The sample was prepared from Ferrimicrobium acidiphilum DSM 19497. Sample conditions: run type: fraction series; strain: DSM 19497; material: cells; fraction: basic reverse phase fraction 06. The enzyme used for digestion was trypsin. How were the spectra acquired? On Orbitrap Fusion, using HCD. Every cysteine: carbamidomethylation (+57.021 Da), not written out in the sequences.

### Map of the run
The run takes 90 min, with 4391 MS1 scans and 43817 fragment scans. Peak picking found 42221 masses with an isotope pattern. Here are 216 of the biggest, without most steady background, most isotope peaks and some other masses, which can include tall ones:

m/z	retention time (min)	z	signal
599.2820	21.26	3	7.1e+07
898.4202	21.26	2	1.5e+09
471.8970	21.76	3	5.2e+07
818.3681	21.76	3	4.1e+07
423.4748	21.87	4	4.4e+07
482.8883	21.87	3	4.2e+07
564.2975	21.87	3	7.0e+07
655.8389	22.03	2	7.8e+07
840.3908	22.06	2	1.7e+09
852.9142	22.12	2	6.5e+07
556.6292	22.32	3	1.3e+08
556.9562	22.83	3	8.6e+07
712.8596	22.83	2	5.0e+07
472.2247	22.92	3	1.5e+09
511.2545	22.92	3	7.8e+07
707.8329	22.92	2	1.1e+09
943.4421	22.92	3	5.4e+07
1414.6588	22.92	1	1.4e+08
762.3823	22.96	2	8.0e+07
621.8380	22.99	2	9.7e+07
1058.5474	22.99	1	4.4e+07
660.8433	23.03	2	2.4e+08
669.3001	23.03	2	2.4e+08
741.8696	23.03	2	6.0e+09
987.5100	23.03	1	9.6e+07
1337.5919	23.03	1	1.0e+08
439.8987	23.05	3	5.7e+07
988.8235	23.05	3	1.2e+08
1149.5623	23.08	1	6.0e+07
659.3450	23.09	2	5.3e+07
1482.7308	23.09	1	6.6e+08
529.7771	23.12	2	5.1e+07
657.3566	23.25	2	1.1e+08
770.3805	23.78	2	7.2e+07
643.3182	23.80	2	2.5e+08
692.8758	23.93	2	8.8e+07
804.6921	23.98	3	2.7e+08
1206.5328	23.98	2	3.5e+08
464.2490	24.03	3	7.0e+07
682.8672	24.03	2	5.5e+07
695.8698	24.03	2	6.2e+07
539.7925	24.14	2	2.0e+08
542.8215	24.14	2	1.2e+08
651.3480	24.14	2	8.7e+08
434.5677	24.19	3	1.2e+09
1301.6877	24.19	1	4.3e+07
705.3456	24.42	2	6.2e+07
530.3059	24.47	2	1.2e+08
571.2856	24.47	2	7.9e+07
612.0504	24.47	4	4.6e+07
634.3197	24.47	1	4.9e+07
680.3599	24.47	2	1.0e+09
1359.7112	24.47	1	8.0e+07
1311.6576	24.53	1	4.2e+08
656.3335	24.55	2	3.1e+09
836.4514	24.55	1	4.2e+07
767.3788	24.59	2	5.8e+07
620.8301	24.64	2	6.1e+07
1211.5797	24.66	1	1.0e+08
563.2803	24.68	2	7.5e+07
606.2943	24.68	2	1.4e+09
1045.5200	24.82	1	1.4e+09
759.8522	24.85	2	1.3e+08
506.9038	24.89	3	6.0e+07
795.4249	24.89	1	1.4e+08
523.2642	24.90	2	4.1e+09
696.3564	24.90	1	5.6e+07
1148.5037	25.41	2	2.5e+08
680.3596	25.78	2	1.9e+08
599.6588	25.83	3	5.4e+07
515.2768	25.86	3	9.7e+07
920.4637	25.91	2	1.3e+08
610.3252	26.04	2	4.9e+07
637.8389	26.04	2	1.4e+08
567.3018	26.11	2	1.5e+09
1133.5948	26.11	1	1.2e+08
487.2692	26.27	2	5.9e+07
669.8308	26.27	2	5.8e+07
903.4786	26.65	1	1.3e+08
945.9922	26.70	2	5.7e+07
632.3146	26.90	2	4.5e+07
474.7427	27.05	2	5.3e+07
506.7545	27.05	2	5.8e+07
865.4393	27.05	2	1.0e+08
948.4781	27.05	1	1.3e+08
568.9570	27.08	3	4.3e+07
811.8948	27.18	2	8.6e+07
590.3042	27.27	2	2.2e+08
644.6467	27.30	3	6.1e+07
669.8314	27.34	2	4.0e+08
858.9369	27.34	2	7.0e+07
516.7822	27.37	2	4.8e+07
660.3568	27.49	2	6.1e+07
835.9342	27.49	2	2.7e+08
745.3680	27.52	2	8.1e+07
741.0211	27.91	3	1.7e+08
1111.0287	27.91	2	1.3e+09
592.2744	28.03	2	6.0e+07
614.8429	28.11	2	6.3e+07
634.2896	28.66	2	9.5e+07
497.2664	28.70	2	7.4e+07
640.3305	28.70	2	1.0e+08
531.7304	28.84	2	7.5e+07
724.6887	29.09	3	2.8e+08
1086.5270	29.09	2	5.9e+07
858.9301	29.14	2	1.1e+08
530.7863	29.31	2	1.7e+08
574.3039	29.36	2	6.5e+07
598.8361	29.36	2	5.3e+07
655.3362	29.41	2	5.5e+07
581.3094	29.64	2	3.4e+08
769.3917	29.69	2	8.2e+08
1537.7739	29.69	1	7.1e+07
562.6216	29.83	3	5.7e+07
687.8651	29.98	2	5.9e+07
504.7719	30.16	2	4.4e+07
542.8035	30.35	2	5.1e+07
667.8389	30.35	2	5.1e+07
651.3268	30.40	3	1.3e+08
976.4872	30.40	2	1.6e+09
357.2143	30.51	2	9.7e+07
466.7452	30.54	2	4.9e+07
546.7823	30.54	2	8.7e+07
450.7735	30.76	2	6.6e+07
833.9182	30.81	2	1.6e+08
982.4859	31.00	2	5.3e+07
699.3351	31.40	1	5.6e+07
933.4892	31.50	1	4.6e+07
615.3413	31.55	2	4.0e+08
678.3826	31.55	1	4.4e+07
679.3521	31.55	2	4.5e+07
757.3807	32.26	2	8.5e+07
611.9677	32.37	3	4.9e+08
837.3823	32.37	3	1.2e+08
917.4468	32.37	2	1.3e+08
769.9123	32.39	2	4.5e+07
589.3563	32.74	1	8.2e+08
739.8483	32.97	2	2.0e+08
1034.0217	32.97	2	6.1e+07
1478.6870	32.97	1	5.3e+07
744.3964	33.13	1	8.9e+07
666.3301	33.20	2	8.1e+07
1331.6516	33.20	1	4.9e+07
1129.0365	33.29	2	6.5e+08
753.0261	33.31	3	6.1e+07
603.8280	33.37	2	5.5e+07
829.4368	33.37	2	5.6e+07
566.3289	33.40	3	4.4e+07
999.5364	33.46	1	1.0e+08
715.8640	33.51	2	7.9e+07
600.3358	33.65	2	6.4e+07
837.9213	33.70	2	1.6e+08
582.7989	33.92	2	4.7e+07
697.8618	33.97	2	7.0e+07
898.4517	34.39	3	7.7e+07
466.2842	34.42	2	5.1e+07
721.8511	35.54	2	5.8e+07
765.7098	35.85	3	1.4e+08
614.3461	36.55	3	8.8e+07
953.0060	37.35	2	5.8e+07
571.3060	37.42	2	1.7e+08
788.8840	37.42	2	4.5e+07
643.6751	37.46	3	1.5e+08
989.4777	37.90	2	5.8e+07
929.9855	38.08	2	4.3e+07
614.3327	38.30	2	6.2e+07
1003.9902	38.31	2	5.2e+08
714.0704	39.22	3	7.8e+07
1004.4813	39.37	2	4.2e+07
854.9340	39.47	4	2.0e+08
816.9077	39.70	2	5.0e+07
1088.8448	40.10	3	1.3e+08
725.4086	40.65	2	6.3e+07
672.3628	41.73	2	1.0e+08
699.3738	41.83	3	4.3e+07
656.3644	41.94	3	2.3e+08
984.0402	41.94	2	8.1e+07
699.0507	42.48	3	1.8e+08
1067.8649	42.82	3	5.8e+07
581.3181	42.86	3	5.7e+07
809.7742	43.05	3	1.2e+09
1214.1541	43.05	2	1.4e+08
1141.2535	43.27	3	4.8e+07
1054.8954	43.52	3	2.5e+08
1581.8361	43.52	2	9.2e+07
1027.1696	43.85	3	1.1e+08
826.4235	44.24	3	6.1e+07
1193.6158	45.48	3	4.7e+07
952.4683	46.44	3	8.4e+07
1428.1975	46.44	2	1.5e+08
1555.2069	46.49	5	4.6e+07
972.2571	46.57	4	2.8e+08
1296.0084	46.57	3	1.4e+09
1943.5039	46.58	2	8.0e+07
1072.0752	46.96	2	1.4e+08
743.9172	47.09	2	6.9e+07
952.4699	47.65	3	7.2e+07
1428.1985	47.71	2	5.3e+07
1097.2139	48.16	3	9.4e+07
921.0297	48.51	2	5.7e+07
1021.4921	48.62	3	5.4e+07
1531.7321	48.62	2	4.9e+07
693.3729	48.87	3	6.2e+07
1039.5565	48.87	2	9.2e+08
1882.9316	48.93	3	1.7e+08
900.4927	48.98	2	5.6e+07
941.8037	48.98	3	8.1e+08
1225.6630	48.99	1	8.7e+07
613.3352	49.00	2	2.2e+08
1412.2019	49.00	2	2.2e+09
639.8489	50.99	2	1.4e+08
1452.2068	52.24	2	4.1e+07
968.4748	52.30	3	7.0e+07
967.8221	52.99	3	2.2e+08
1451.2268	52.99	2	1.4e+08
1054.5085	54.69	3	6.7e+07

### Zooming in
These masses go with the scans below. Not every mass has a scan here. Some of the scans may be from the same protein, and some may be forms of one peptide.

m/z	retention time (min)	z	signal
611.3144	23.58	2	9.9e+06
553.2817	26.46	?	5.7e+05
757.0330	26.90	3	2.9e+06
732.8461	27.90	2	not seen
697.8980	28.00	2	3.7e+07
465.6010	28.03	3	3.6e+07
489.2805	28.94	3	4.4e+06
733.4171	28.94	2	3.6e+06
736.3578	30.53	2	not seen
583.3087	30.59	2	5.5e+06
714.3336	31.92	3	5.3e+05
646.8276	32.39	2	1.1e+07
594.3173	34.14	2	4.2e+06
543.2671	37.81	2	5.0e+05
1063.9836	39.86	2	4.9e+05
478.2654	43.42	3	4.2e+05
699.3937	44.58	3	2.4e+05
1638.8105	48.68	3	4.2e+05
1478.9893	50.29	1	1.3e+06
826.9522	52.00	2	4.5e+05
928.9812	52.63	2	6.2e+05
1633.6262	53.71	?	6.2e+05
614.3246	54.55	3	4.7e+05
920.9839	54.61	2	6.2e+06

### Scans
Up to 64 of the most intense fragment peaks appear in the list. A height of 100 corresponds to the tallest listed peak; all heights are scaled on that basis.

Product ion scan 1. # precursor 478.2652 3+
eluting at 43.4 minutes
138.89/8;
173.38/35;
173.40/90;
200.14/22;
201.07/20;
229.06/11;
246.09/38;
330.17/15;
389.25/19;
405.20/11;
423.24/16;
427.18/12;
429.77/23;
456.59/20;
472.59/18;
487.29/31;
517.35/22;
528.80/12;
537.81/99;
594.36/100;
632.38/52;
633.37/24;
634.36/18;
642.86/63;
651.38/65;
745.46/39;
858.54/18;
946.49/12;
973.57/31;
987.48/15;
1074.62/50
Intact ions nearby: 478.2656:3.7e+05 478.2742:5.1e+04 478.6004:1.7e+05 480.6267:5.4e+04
Assigned peaks:
389.25,y3+ +LTR
517.35,y4+ +K
632.38,y5+ +D
745.46,y6+ +L
858.54,y7+ +L
429.77,y7++
973.57,y8+ +D
487.29,y8++
1074.62,y9+ +T
537.81,y9++
594.36,y10++ +L
651.38,y11++ +N
246.09,b2+ +MN
528.80,y9-H2O++
642.86,y11-NH3++
229.06,b2-NH3+
472.59,prec-NH3+++
330.17,int LTD
Candidates, best first:
1. MNLTDLLDKLTR, 0.99

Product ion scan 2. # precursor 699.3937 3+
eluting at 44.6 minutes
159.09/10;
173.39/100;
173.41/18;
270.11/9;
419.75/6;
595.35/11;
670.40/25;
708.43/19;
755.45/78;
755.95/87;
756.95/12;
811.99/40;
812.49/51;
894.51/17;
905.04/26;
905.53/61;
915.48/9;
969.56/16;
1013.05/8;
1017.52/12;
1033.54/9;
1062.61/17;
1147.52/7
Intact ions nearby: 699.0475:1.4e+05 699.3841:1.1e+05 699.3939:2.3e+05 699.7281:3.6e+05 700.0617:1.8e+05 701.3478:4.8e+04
Assigned peaks:
670.40,y11++
755.45,y13++ +LG
811.99,y14++ +I
905.04,y15++ +W
969.56,y16++ +E
270.11,b3-H2O+
159.09,Imm-W
755.95,y13++ isotope
812.49,y14++ isotope
Candidates, best first:
1. ASEWILGPRPALELFLQR, 0.90
Another precursor seems to contribute: QALQHLVDQPAWITSFLK, charge 3, m/z 699.05; its peaks: y5+ 595.35, y6+ 708.43, y7+ 894.51, b9+ 1033.54, y9+ 1062.61

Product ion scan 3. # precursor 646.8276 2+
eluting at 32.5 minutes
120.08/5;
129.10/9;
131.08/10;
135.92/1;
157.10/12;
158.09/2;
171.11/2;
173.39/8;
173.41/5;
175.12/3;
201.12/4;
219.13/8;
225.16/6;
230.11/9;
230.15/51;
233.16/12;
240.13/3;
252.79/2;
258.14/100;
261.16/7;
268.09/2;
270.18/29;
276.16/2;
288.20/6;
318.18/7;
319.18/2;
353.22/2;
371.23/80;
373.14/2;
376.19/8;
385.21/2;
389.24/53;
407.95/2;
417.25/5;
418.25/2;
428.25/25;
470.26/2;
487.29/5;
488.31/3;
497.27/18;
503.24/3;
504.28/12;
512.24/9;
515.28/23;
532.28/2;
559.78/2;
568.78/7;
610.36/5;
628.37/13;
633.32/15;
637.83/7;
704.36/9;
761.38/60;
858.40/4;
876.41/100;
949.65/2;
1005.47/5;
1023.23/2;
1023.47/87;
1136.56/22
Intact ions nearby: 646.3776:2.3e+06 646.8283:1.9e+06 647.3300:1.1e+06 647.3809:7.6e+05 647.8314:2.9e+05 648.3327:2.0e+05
Assigned peaks:
175.12,y1+ +R
288.20,y2+ +I
504.28,y4+ +SE
633.32,y5+ +E
704.36,y6+ +A
761.38,y7+ +G
1023.47,y9+ +FD
512.24,y9++
1136.56,y10+ +L
568.78,y10++
157.10,b2+ +GV
270.18,b3+ +L
417.25,b4+ +F
532.28,b5+ +D
876.41,b9+
158.09,y1-NH3+
559.78,y10-H2O++
858.40,b9-H2O+
129.10,a2+
637.83,prec-H2O++
233.16,int LF-CO
261.16,int LF
376.19,int LFD
120.08,Imm-F
Candidates, best first:
1. GVLFDGAESEIR, 0.99

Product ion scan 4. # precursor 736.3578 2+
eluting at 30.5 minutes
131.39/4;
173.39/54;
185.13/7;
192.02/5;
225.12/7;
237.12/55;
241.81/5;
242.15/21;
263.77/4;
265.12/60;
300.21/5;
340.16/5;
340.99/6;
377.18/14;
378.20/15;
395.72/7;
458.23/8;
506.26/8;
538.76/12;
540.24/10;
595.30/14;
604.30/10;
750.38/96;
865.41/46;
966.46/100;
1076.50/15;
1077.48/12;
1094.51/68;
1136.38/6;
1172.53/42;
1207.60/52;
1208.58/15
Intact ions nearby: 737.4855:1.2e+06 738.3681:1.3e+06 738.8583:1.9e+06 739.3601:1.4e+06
Assigned peaks:
377.18,y3+ +SDR
540.24,y4+ +Y
750.38,y6+ +PL
865.41,y7+ +D
966.46,y8+ +T
1094.51,y9+ +Q
1207.60,y10+ +L
604.30,y10++
265.12,b2+ +TY
378.20,b3+ +L
506.26,b4+ +Q
1076.50,y9-H2O+
1077.48,y9-NH3+
538.76,y9-H2O++
595.30,y10-H2O++
237.12,a2+
242.15,int LQ
458.23,int LQTD
Candidates, best first:
1. TYLQTDPLYSDR, 0.99

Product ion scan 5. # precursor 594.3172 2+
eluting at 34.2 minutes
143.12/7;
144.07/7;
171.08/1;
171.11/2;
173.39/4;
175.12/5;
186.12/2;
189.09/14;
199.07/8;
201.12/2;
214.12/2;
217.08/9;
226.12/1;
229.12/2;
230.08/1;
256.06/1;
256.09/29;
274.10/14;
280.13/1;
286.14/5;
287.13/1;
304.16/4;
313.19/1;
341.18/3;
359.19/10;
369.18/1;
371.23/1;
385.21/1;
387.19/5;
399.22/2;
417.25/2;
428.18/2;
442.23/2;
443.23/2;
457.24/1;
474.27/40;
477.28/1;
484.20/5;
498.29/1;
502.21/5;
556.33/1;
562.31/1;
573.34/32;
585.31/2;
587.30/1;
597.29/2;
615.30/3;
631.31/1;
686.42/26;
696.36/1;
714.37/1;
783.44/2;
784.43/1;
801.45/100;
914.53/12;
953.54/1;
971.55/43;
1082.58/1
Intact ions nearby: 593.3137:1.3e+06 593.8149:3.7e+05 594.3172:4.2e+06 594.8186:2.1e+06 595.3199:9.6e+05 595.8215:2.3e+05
Assigned peaks:
175.12,y1+ +R
304.16,y2+ +E
417.25,y3+ +I
474.27,y4+ +G
573.34,y5+ +V
686.42,y6+ +L
801.45,y7+ +D
914.53,y8+ +I
971.55,y9+ +G
217.08,b2+ +DT
274.10,b3+ +G
387.19,b4+ +I
502.21,b5+ +D
615.30,b6+ +L
714.37,b7+ +V
287.13,y2-NH3+
457.24,y4-NH3+
783.44,y7-H2O+
953.54,y9-H2O+
477.28,y9-H2O++
199.07,b2-H2O+
256.09,b3-H2O+
369.18,b4-H2O+
484.20,b5-H2O+
597.29,b6-H2O+
696.36,b7-H2O+
189.09,a2+
359.19,a4+
587.30,a6+
585.31,prec-H2O++
143.12,int GI-CO
171.11,int GI
201.12,int ID-CO
229.12,int ID
286.14,int GID
385.21,int DLVG
399.22,int GIDL
Candidates, best first:
1. DTGIDLVGIER, 0.99

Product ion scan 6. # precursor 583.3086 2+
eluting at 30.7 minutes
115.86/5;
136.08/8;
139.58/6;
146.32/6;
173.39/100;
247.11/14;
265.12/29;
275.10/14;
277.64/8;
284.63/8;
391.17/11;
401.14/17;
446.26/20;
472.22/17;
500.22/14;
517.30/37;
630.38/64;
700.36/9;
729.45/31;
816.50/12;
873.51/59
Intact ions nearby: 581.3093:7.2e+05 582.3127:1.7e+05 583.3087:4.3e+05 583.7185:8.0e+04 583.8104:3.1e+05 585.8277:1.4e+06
Assigned peaks:
446.26,y4+
517.30,y5+ +A
630.38,y6+ +L
729.45,y7+ +V
816.50,y8+ +S
873.51,y9+ +G
275.10,b2-H2O+
265.12,a2+
136.08,Imm-Y
Candidates, best first:
1. EYGSVLAGELK, 0.99

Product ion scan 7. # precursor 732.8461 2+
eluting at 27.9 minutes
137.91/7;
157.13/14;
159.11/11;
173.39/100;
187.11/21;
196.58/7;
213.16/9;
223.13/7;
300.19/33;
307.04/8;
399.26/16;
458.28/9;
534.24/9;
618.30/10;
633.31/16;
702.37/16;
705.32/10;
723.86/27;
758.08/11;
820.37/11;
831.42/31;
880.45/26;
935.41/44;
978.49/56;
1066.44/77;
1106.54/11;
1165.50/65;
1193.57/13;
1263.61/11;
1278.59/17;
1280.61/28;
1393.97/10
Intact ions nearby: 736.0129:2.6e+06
Assigned peaks: no assignments
Candidates, best first: none found

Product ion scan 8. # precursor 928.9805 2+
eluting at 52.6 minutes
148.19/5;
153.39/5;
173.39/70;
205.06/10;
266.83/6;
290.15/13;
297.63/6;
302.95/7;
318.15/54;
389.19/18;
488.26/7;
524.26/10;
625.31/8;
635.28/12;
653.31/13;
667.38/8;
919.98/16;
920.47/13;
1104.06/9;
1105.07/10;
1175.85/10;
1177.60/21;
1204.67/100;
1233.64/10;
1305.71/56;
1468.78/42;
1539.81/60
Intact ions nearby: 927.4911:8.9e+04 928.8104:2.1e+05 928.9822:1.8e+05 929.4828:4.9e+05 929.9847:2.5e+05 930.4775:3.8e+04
Assigned peaks:
1204.67,y10+
1305.71,y11+ +T
1468.78,y12+ +Y
1539.81,y13+ +A
205.06,b2+ +M[+15.9949]G
318.15,b3+ +I
389.19,b4+ +A
290.15,a3+
919.98,prec-H2O++
920.47,prec-NH3++
Candidates, best first:
1. M[+15.9949]GIAYTPIEIVDFMLK, 0.90

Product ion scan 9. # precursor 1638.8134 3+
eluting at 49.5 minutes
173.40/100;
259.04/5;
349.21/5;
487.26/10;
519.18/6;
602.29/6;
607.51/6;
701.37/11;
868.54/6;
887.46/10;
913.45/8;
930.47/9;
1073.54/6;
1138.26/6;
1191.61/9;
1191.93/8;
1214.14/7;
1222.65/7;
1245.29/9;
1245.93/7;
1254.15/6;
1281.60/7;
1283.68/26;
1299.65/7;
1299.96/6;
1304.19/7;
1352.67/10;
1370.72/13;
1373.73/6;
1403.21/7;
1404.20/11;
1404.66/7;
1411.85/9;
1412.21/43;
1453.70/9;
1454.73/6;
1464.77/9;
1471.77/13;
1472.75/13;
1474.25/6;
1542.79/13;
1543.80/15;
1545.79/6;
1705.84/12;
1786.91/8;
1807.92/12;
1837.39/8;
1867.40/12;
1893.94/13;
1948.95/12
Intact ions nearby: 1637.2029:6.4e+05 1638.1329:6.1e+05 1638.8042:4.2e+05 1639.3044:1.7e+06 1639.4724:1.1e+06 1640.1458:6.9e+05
Assigned peaks: no assignments
Candidates, best first: none found

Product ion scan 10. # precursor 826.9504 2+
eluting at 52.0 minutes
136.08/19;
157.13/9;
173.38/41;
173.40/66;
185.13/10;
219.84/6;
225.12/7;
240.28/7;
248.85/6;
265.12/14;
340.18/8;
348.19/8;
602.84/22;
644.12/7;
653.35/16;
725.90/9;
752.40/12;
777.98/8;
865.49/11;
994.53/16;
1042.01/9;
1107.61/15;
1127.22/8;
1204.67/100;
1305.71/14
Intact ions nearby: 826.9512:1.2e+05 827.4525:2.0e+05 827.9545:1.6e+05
Against scan 8, this peptide measures about 204.06 Da lighter. Shared peaks include that scan's y10+ and y11+. Moved by the same mass: that scan's b4+ to 185.13 (b2+ here).
Assigned peaks:
752.40,y6+
865.49,y7+ +I
994.53,y8+ +E
1107.61,y9+ +I
1204.67,y10+ +P
602.84,y10++
1305.71,y11+ +T
653.35,y11++
185.13,b2+ +IA
348.19,b3+ +Y
157.13,a2+
265.12,int YT
136.08,Imm-Y
Candidates, best first:
1. IAYTPIEIVDFMLK, 0.99

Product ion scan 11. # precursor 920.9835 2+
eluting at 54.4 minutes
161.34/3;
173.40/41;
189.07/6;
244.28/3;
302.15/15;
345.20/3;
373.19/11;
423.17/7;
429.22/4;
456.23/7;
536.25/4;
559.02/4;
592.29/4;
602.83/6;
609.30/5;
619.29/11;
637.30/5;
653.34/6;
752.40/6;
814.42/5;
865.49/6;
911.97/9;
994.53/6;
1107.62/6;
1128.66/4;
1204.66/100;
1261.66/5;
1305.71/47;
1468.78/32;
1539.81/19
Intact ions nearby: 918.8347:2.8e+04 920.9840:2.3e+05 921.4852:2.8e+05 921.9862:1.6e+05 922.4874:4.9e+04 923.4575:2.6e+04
Relative to scan 8, the neutral mass is about 15.99 Da lighter. Shared peaks include scan 8's y10+, y11+, y12+ and y13+. Moved by the same mass: scan 8's b2+ to 189.07, b3+ to 302.15, b4+ to 373.19.
Assigned peaks:
752.40,y6+
865.49,y7+ +I
994.53,y8+ +E
1107.62,y9+ +I
1204.66,y10+ +P
602.83,y10++
1305.71,y11+ +T
1468.78,y12+ +Y
1539.81,y13+ +A
189.07,b2+ +MG
302.15,b3+ +I
373.19,b4+ +A
536.25,b5+ +Y
637.30,b6+ +T
619.29,b6-H2O+
345.20,a4+
609.30,a6+
Candidates, best first:
1. MGIAYTPIEIVDFMLK, 0.99

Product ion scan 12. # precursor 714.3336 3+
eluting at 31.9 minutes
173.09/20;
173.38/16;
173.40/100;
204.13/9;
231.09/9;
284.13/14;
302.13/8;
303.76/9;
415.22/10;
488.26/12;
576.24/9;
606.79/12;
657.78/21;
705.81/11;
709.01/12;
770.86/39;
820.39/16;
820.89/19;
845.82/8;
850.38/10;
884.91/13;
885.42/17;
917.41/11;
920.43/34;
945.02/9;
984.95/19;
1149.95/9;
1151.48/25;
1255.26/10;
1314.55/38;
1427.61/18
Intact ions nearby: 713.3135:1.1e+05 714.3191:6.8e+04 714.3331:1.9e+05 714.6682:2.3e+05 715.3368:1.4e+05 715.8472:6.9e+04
Assigned peaks:
204.13,y2+ +GK
488.26,y4+ +HF
917.41,y8+
1151.48,y10+ +SM[+15.9949]
576.24,y10++
1314.55,y11+ +Y
657.78,y11++
1427.61,y12+ +L
770.86,y13++ +I
820.39,y14++ +V
884.91,y15++ +E
920.43,y16++ +A
984.95,y17++ +E
173.09,b2+ +AT
302.13,b3+ +E
705.81,y12-NH3++
284.13,b3-H2O+
Candidates, best first:
1. ATEAEVILYSM[+15.9949]DNEAHFGK, 0.99

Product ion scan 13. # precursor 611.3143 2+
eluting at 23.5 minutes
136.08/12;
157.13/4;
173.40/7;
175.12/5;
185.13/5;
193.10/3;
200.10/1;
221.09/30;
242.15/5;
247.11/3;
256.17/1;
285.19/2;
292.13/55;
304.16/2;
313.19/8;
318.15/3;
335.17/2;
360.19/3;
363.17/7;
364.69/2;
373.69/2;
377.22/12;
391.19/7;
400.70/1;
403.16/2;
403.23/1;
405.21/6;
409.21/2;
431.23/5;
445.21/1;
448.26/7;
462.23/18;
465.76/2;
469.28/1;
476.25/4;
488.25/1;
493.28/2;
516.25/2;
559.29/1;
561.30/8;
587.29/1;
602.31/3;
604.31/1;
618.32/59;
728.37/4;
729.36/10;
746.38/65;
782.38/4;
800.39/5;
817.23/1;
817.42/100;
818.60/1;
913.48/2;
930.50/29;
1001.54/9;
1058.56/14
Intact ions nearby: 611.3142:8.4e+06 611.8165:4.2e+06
Assigned peaks:
175.12,y1+ +R
304.16,y2+ +E
391.19,y3+ +S
462.23,y4+ +A
561.30,y5+ +V
618.32,y6+ +G
746.38,y7+ +Q
373.69,y7++
817.42,y8+ +A
409.21,y8++
930.50,y9+ +L
465.76,y9++
1001.54,y10+ +A
1058.56,y11+ +G
221.09,b2+ +YG
292.13,b3+ +A
405.21,b4+ +L
476.25,b5+ +A
604.31,b6+ +Q
445.21,y4-NH3+
728.37,y7-H2O+
729.36,y7-NH3+
364.69,y7-H2O++
800.39,y8-NH3+
400.70,y8-NH3++
913.48,y9-NH3+
193.10,a2+
377.22,a4+
448.26,a5+
602.31,prec-H2O++
157.13,int AL-CO
185.13,int AL
200.10,int AQ
242.15,int GAL
256.17,int ALA
313.19,int LAQ
136.08,Imm-Y
Candidates, best first:
1. YGALAQGVASER, 0.99

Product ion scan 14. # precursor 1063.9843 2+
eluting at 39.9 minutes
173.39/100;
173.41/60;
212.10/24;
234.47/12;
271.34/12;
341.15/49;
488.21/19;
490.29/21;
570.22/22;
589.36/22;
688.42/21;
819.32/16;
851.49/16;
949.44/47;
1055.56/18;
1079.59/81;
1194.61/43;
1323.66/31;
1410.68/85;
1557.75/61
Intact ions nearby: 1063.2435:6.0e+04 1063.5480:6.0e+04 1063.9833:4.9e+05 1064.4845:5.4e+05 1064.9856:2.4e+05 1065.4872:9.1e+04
Assigned peaks:
490.29,y4+
589.36,y5+ +V
688.42,y6+ +V
851.49,y7+ +Y
1079.59,y9+ +PM
1194.61,y10+ +D
1323.66,y11+ +E
1410.68,y12+ +S
1557.75,y13+ +F
949.44,y16++ +PNE
570.22,b5+
212.10,int PN
341.15,int PNE
488.21,int PNEF
Candidates, best first:
1. NDPNEFSEDPMYVVELTK, 0.99

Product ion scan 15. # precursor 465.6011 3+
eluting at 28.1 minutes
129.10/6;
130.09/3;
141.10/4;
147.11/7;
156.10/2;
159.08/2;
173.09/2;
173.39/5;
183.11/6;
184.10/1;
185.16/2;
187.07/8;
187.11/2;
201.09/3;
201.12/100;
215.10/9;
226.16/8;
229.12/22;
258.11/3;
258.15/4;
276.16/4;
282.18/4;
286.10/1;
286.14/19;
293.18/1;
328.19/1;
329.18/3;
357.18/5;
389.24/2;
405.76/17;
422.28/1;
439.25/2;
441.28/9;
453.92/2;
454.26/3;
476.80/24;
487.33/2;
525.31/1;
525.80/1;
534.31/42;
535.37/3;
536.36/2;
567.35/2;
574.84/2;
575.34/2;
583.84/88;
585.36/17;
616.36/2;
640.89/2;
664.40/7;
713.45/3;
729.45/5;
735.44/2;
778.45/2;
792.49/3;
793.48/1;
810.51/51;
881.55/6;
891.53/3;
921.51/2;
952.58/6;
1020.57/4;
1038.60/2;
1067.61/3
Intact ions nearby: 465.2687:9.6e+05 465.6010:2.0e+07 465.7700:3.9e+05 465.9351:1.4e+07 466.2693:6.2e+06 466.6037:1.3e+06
Assigned peaks:
147.11,y1+ +K
276.16,y2+ +E
389.24,y3+ +L
585.36,y5+ +PV
293.18,y5++
713.45,y6+ +K
810.51,y7+ +P
405.76,y7++
881.55,y8+ +A
441.28,y8++
952.58,y9+ +A
476.80,y9++
1067.61,y10+ +D
534.31,y10++
583.84,y11++ +V
229.12,b2+ +DL
328.19,b3+ +V
129.10,y1-H2O+
130.09,y1-NH3+
258.15,y2-H2O+
567.35,y5-H2O+
793.48,y7-NH3+
574.84,y11-H2O++
201.12,a2+
159.08,int DA-CO
187.07,int DA
187.11,int VD-CO
215.10,int VD
226.16,int PK
258.11,int DAA
286.14,int VDA
357.18,int VDAA
422.28,int PKPV
439.25,int PVLE
664.40,int PKPVLE
575.34,y11-H2O++ isotope
Candidates, best first:
1. DLVDAAPKPVLEK, 0.99

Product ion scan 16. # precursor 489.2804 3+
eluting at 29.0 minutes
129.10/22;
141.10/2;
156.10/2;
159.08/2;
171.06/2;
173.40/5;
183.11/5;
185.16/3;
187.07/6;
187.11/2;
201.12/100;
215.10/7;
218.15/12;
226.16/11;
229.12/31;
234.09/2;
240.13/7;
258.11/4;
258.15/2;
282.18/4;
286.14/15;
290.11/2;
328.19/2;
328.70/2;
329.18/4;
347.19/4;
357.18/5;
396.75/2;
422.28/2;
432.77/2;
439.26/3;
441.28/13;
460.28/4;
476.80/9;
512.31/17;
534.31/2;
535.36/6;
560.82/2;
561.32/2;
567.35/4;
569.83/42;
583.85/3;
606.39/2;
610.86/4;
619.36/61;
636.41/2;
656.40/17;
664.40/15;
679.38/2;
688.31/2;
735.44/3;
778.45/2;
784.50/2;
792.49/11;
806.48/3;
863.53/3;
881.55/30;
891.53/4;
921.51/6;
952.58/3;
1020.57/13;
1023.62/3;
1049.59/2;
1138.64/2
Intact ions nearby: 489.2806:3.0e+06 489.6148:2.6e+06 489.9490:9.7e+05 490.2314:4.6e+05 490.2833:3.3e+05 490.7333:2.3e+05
Compared with scan 15, the neutral mass is about 71.04 Da heavier. The peaks in common include that scan's b2+ and b3+. Moved by the same mass, divided by the ion's charge: that scan's y1+ to 218.15 (y2+ here), y2+ to 347.19 (y3+ here), y3+ to 460.28 (y4+ here), y5+ to 656.40 (y6+ here), y5++ to 328.70 (y6++ here).
Assigned peaks:
218.15,y2+ +KA
347.19,y3+ +E
460.28,y4+ +L
656.40,y6+ +PV
328.70,y6++
784.50,y7+ +K
881.55,y8+ +P
441.28,y8++
952.58,y9+ +A
476.80,y9++
1023.62,y10+ +A
512.31,y10++
1138.64,y11+ +D
569.83,y11++
619.36,y12++ +V
229.12,b2+ +DL
328.19,b3+ +V
329.18,y3-H2O+
863.53,y8-H2O+
560.82,y11-H2O++
561.32,y11-NH3++
201.12,a2+
159.08,int DA-CO
187.07,int DA
187.11,int VD-CO
215.10,int VD
226.16,int PK
240.13,int AAP
258.11,int DAA
258.15,int EK
286.14,int VDA
357.18,int VDAA
422.28,int PKPV
439.26,int PVLE
535.36,int PKPVL
567.35,int PVLEK
664.40,int PKPVLE
Candidates, best first:
1. DLVDAAPKPVLEKA, 0.99

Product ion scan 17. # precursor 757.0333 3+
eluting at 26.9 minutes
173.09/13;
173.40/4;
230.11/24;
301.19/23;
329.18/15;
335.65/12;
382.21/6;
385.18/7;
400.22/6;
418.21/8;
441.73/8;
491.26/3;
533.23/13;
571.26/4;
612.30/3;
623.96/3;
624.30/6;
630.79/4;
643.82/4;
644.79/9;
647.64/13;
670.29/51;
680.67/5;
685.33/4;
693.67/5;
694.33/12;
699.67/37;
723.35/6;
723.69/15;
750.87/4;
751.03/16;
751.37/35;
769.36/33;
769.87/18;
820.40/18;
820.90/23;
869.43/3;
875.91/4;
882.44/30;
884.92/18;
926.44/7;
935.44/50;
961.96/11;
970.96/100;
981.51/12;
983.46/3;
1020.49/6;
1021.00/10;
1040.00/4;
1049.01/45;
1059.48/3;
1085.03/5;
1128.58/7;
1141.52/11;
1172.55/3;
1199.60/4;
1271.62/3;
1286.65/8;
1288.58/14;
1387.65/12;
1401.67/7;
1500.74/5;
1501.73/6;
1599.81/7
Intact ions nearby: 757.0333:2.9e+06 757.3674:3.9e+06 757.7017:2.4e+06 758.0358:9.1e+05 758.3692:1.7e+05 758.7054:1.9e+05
Assigned peaks:
418.21,y3+ +NER
533.23,y4+ +D
670.29,y5+ +H
335.65,y5++
769.36,y6+ +V
385.18,y6++
882.44,y7+ +L
441.73,y7++
981.51,y8+ +V
491.26,y8++
1128.58,y9+ +F
1199.60,y10+ +A
1286.65,y11+ +S
1401.67,y12+ +D
769.87,y13++ +H
820.40,y14++ +T
884.92,y15++ +E
935.44,y16++ +T
970.96,y17++ +A
1020.49,y18++ +V
680.67,y18+++
1049.01,y19++ +G
699.67,y19+++
723.35,y20+++ +A
173.09,b2+ +TA
230.11,b3+ +G
329.18,b4+ +V
400.22,b5+ +A
1141.52,b12+
571.26,b12++
1288.58,b13+ +F
644.79,b13++
1387.65,b14+ +V
694.33,b14++
1500.74,b15+ +L
750.87,b15++
1599.81,b16+ +V
926.44,b18++ +HD
875.91,y15-H2O++
961.96,y17-H2O++
1040.00,y19-H2O++
382.21,b5-H2O+
612.30,b7-H2O+
685.33,b14-H2O++
301.19,a4+
751.03,prec-H2O+++
751.37,prec-NH3+++
723.69,y20+++ isotope
820.90,y14++ isotope
1021.00,y18++ isotope
1501.73,b15+ isotope
Candidates, best first:
1. TAGVATETHDSAFVLVHDNER, 0.99

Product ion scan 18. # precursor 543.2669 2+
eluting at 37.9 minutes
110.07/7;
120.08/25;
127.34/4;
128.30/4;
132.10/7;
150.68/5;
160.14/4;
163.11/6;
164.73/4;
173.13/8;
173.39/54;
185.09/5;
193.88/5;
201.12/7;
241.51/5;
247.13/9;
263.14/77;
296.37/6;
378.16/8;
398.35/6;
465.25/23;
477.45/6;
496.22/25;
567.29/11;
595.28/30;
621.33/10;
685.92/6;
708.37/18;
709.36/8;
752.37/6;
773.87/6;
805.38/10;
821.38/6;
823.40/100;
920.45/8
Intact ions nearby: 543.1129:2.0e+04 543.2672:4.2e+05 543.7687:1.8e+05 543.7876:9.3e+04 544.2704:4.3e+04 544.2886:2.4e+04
Assigned peaks:
263.14,y2+ +PF
378.16,y3+ +D
496.22,b5+
595.28,b6+ +V
708.37,b7+ +L
823.40,b8+ +D
920.45,b9+ +P
709.36,y6-H2O+
805.38,b8-H2O+
567.29,a6+
465.25,int HVLD
110.07,Imm-H
120.08,Imm-F
Candidates, best first:
1. DSGVHVLDPF, 0.99

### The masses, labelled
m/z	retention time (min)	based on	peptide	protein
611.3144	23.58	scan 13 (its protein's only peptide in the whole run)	YGALAQGVASER	Competence protein A (A0A0D8FS67) (rests on one peptide)
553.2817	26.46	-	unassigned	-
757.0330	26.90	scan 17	TAGVATETHDSAFVLVHDNER	Type I restriction enzyme EcoKI subunit R (A0A0D8FT05)
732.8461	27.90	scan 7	unassigned	-
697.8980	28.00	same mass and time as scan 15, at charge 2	DLVDAAPKPVLEK	rplL
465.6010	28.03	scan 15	DLVDAAPKPVLEK	rplL
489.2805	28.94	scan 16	DLVDAAPKPVLEKA	rplL
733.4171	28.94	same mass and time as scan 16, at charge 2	DLVDAAPKPVLEKA	rplL
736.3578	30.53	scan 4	TYLQTDPLYSDR	Type I restriction enzyme EcoKI subunit R (A0A0D8FT05)
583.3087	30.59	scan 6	EYGSVLAGELK	puuB1
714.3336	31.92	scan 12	ATEAEVILYSM[+15.9949]DNEAHFGK	Type I restriction enzyme EcoKI subunit R (A0A0D8FT05)
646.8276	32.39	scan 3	GVLFDGAESEIR	Type I restriction enzyme EcoKI subunit R (A0A0D8FT05)
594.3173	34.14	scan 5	DTGIDLVGIER	Type I restriction enzyme EcoKI subunit R (A0A0D8FT05)
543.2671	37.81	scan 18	DSGVHVLDPF	Type I restriction enzyme EcoKI subunit R (A0A0D8FT05)
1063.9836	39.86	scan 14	NDPNEFSEDPMYVVELTK	Type I restriction enzyme EcoKI subunit R (A0A0D8FT05)
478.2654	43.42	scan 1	MNLTDLLDKLTR	Type I restriction enzyme EcoKI subunit R (A0A0D8FT05)
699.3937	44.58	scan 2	ASEWILGPRPALELFLQR	Type I restriction enzyme EcoKI subunit R (A0A0D8FT05)
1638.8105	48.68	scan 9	unassigned	-
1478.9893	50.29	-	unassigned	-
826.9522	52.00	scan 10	IAYTPIEIVDFMLK	Type I restriction enzyme EcoKI subunit R (A0A0D8FT05)
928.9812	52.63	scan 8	M[+15.9949]GIAYTPIEIVDFMLK	Type I restriction enzyme EcoKI subunit R (A0A0D8FT05)
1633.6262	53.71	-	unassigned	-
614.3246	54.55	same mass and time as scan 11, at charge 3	MGIAYTPIEIVDFMLK	Type I restriction enzyme EcoKI subunit R (A0A0D8FT05)
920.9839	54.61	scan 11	MGIAYTPIEIVDFMLK	Type I restriction enzyme EcoKI subunit R (A0A0D8FT05)

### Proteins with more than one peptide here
- Scans 1, 2, 3, 4, 5, 8, 10, 11, 12, 14, 17 and 18: 11 peptides of Type I restriction enzyme EcoKI subunit R (FEAC_19760, A0A0D8FT05). These scans cover residues 1-12, 30-41, 60-70, 330-350, 374-392, 847-862, 878-887, 1365-1376, 1518-1535 and 1548-1565 of its 1589 residues.
- Scans 15 and 16: 2 peptides of Large ribosomal subunit protein bL12 (rplL, A0A0D8FXJ3). These scans cover residues 95-108 of its 130 residues.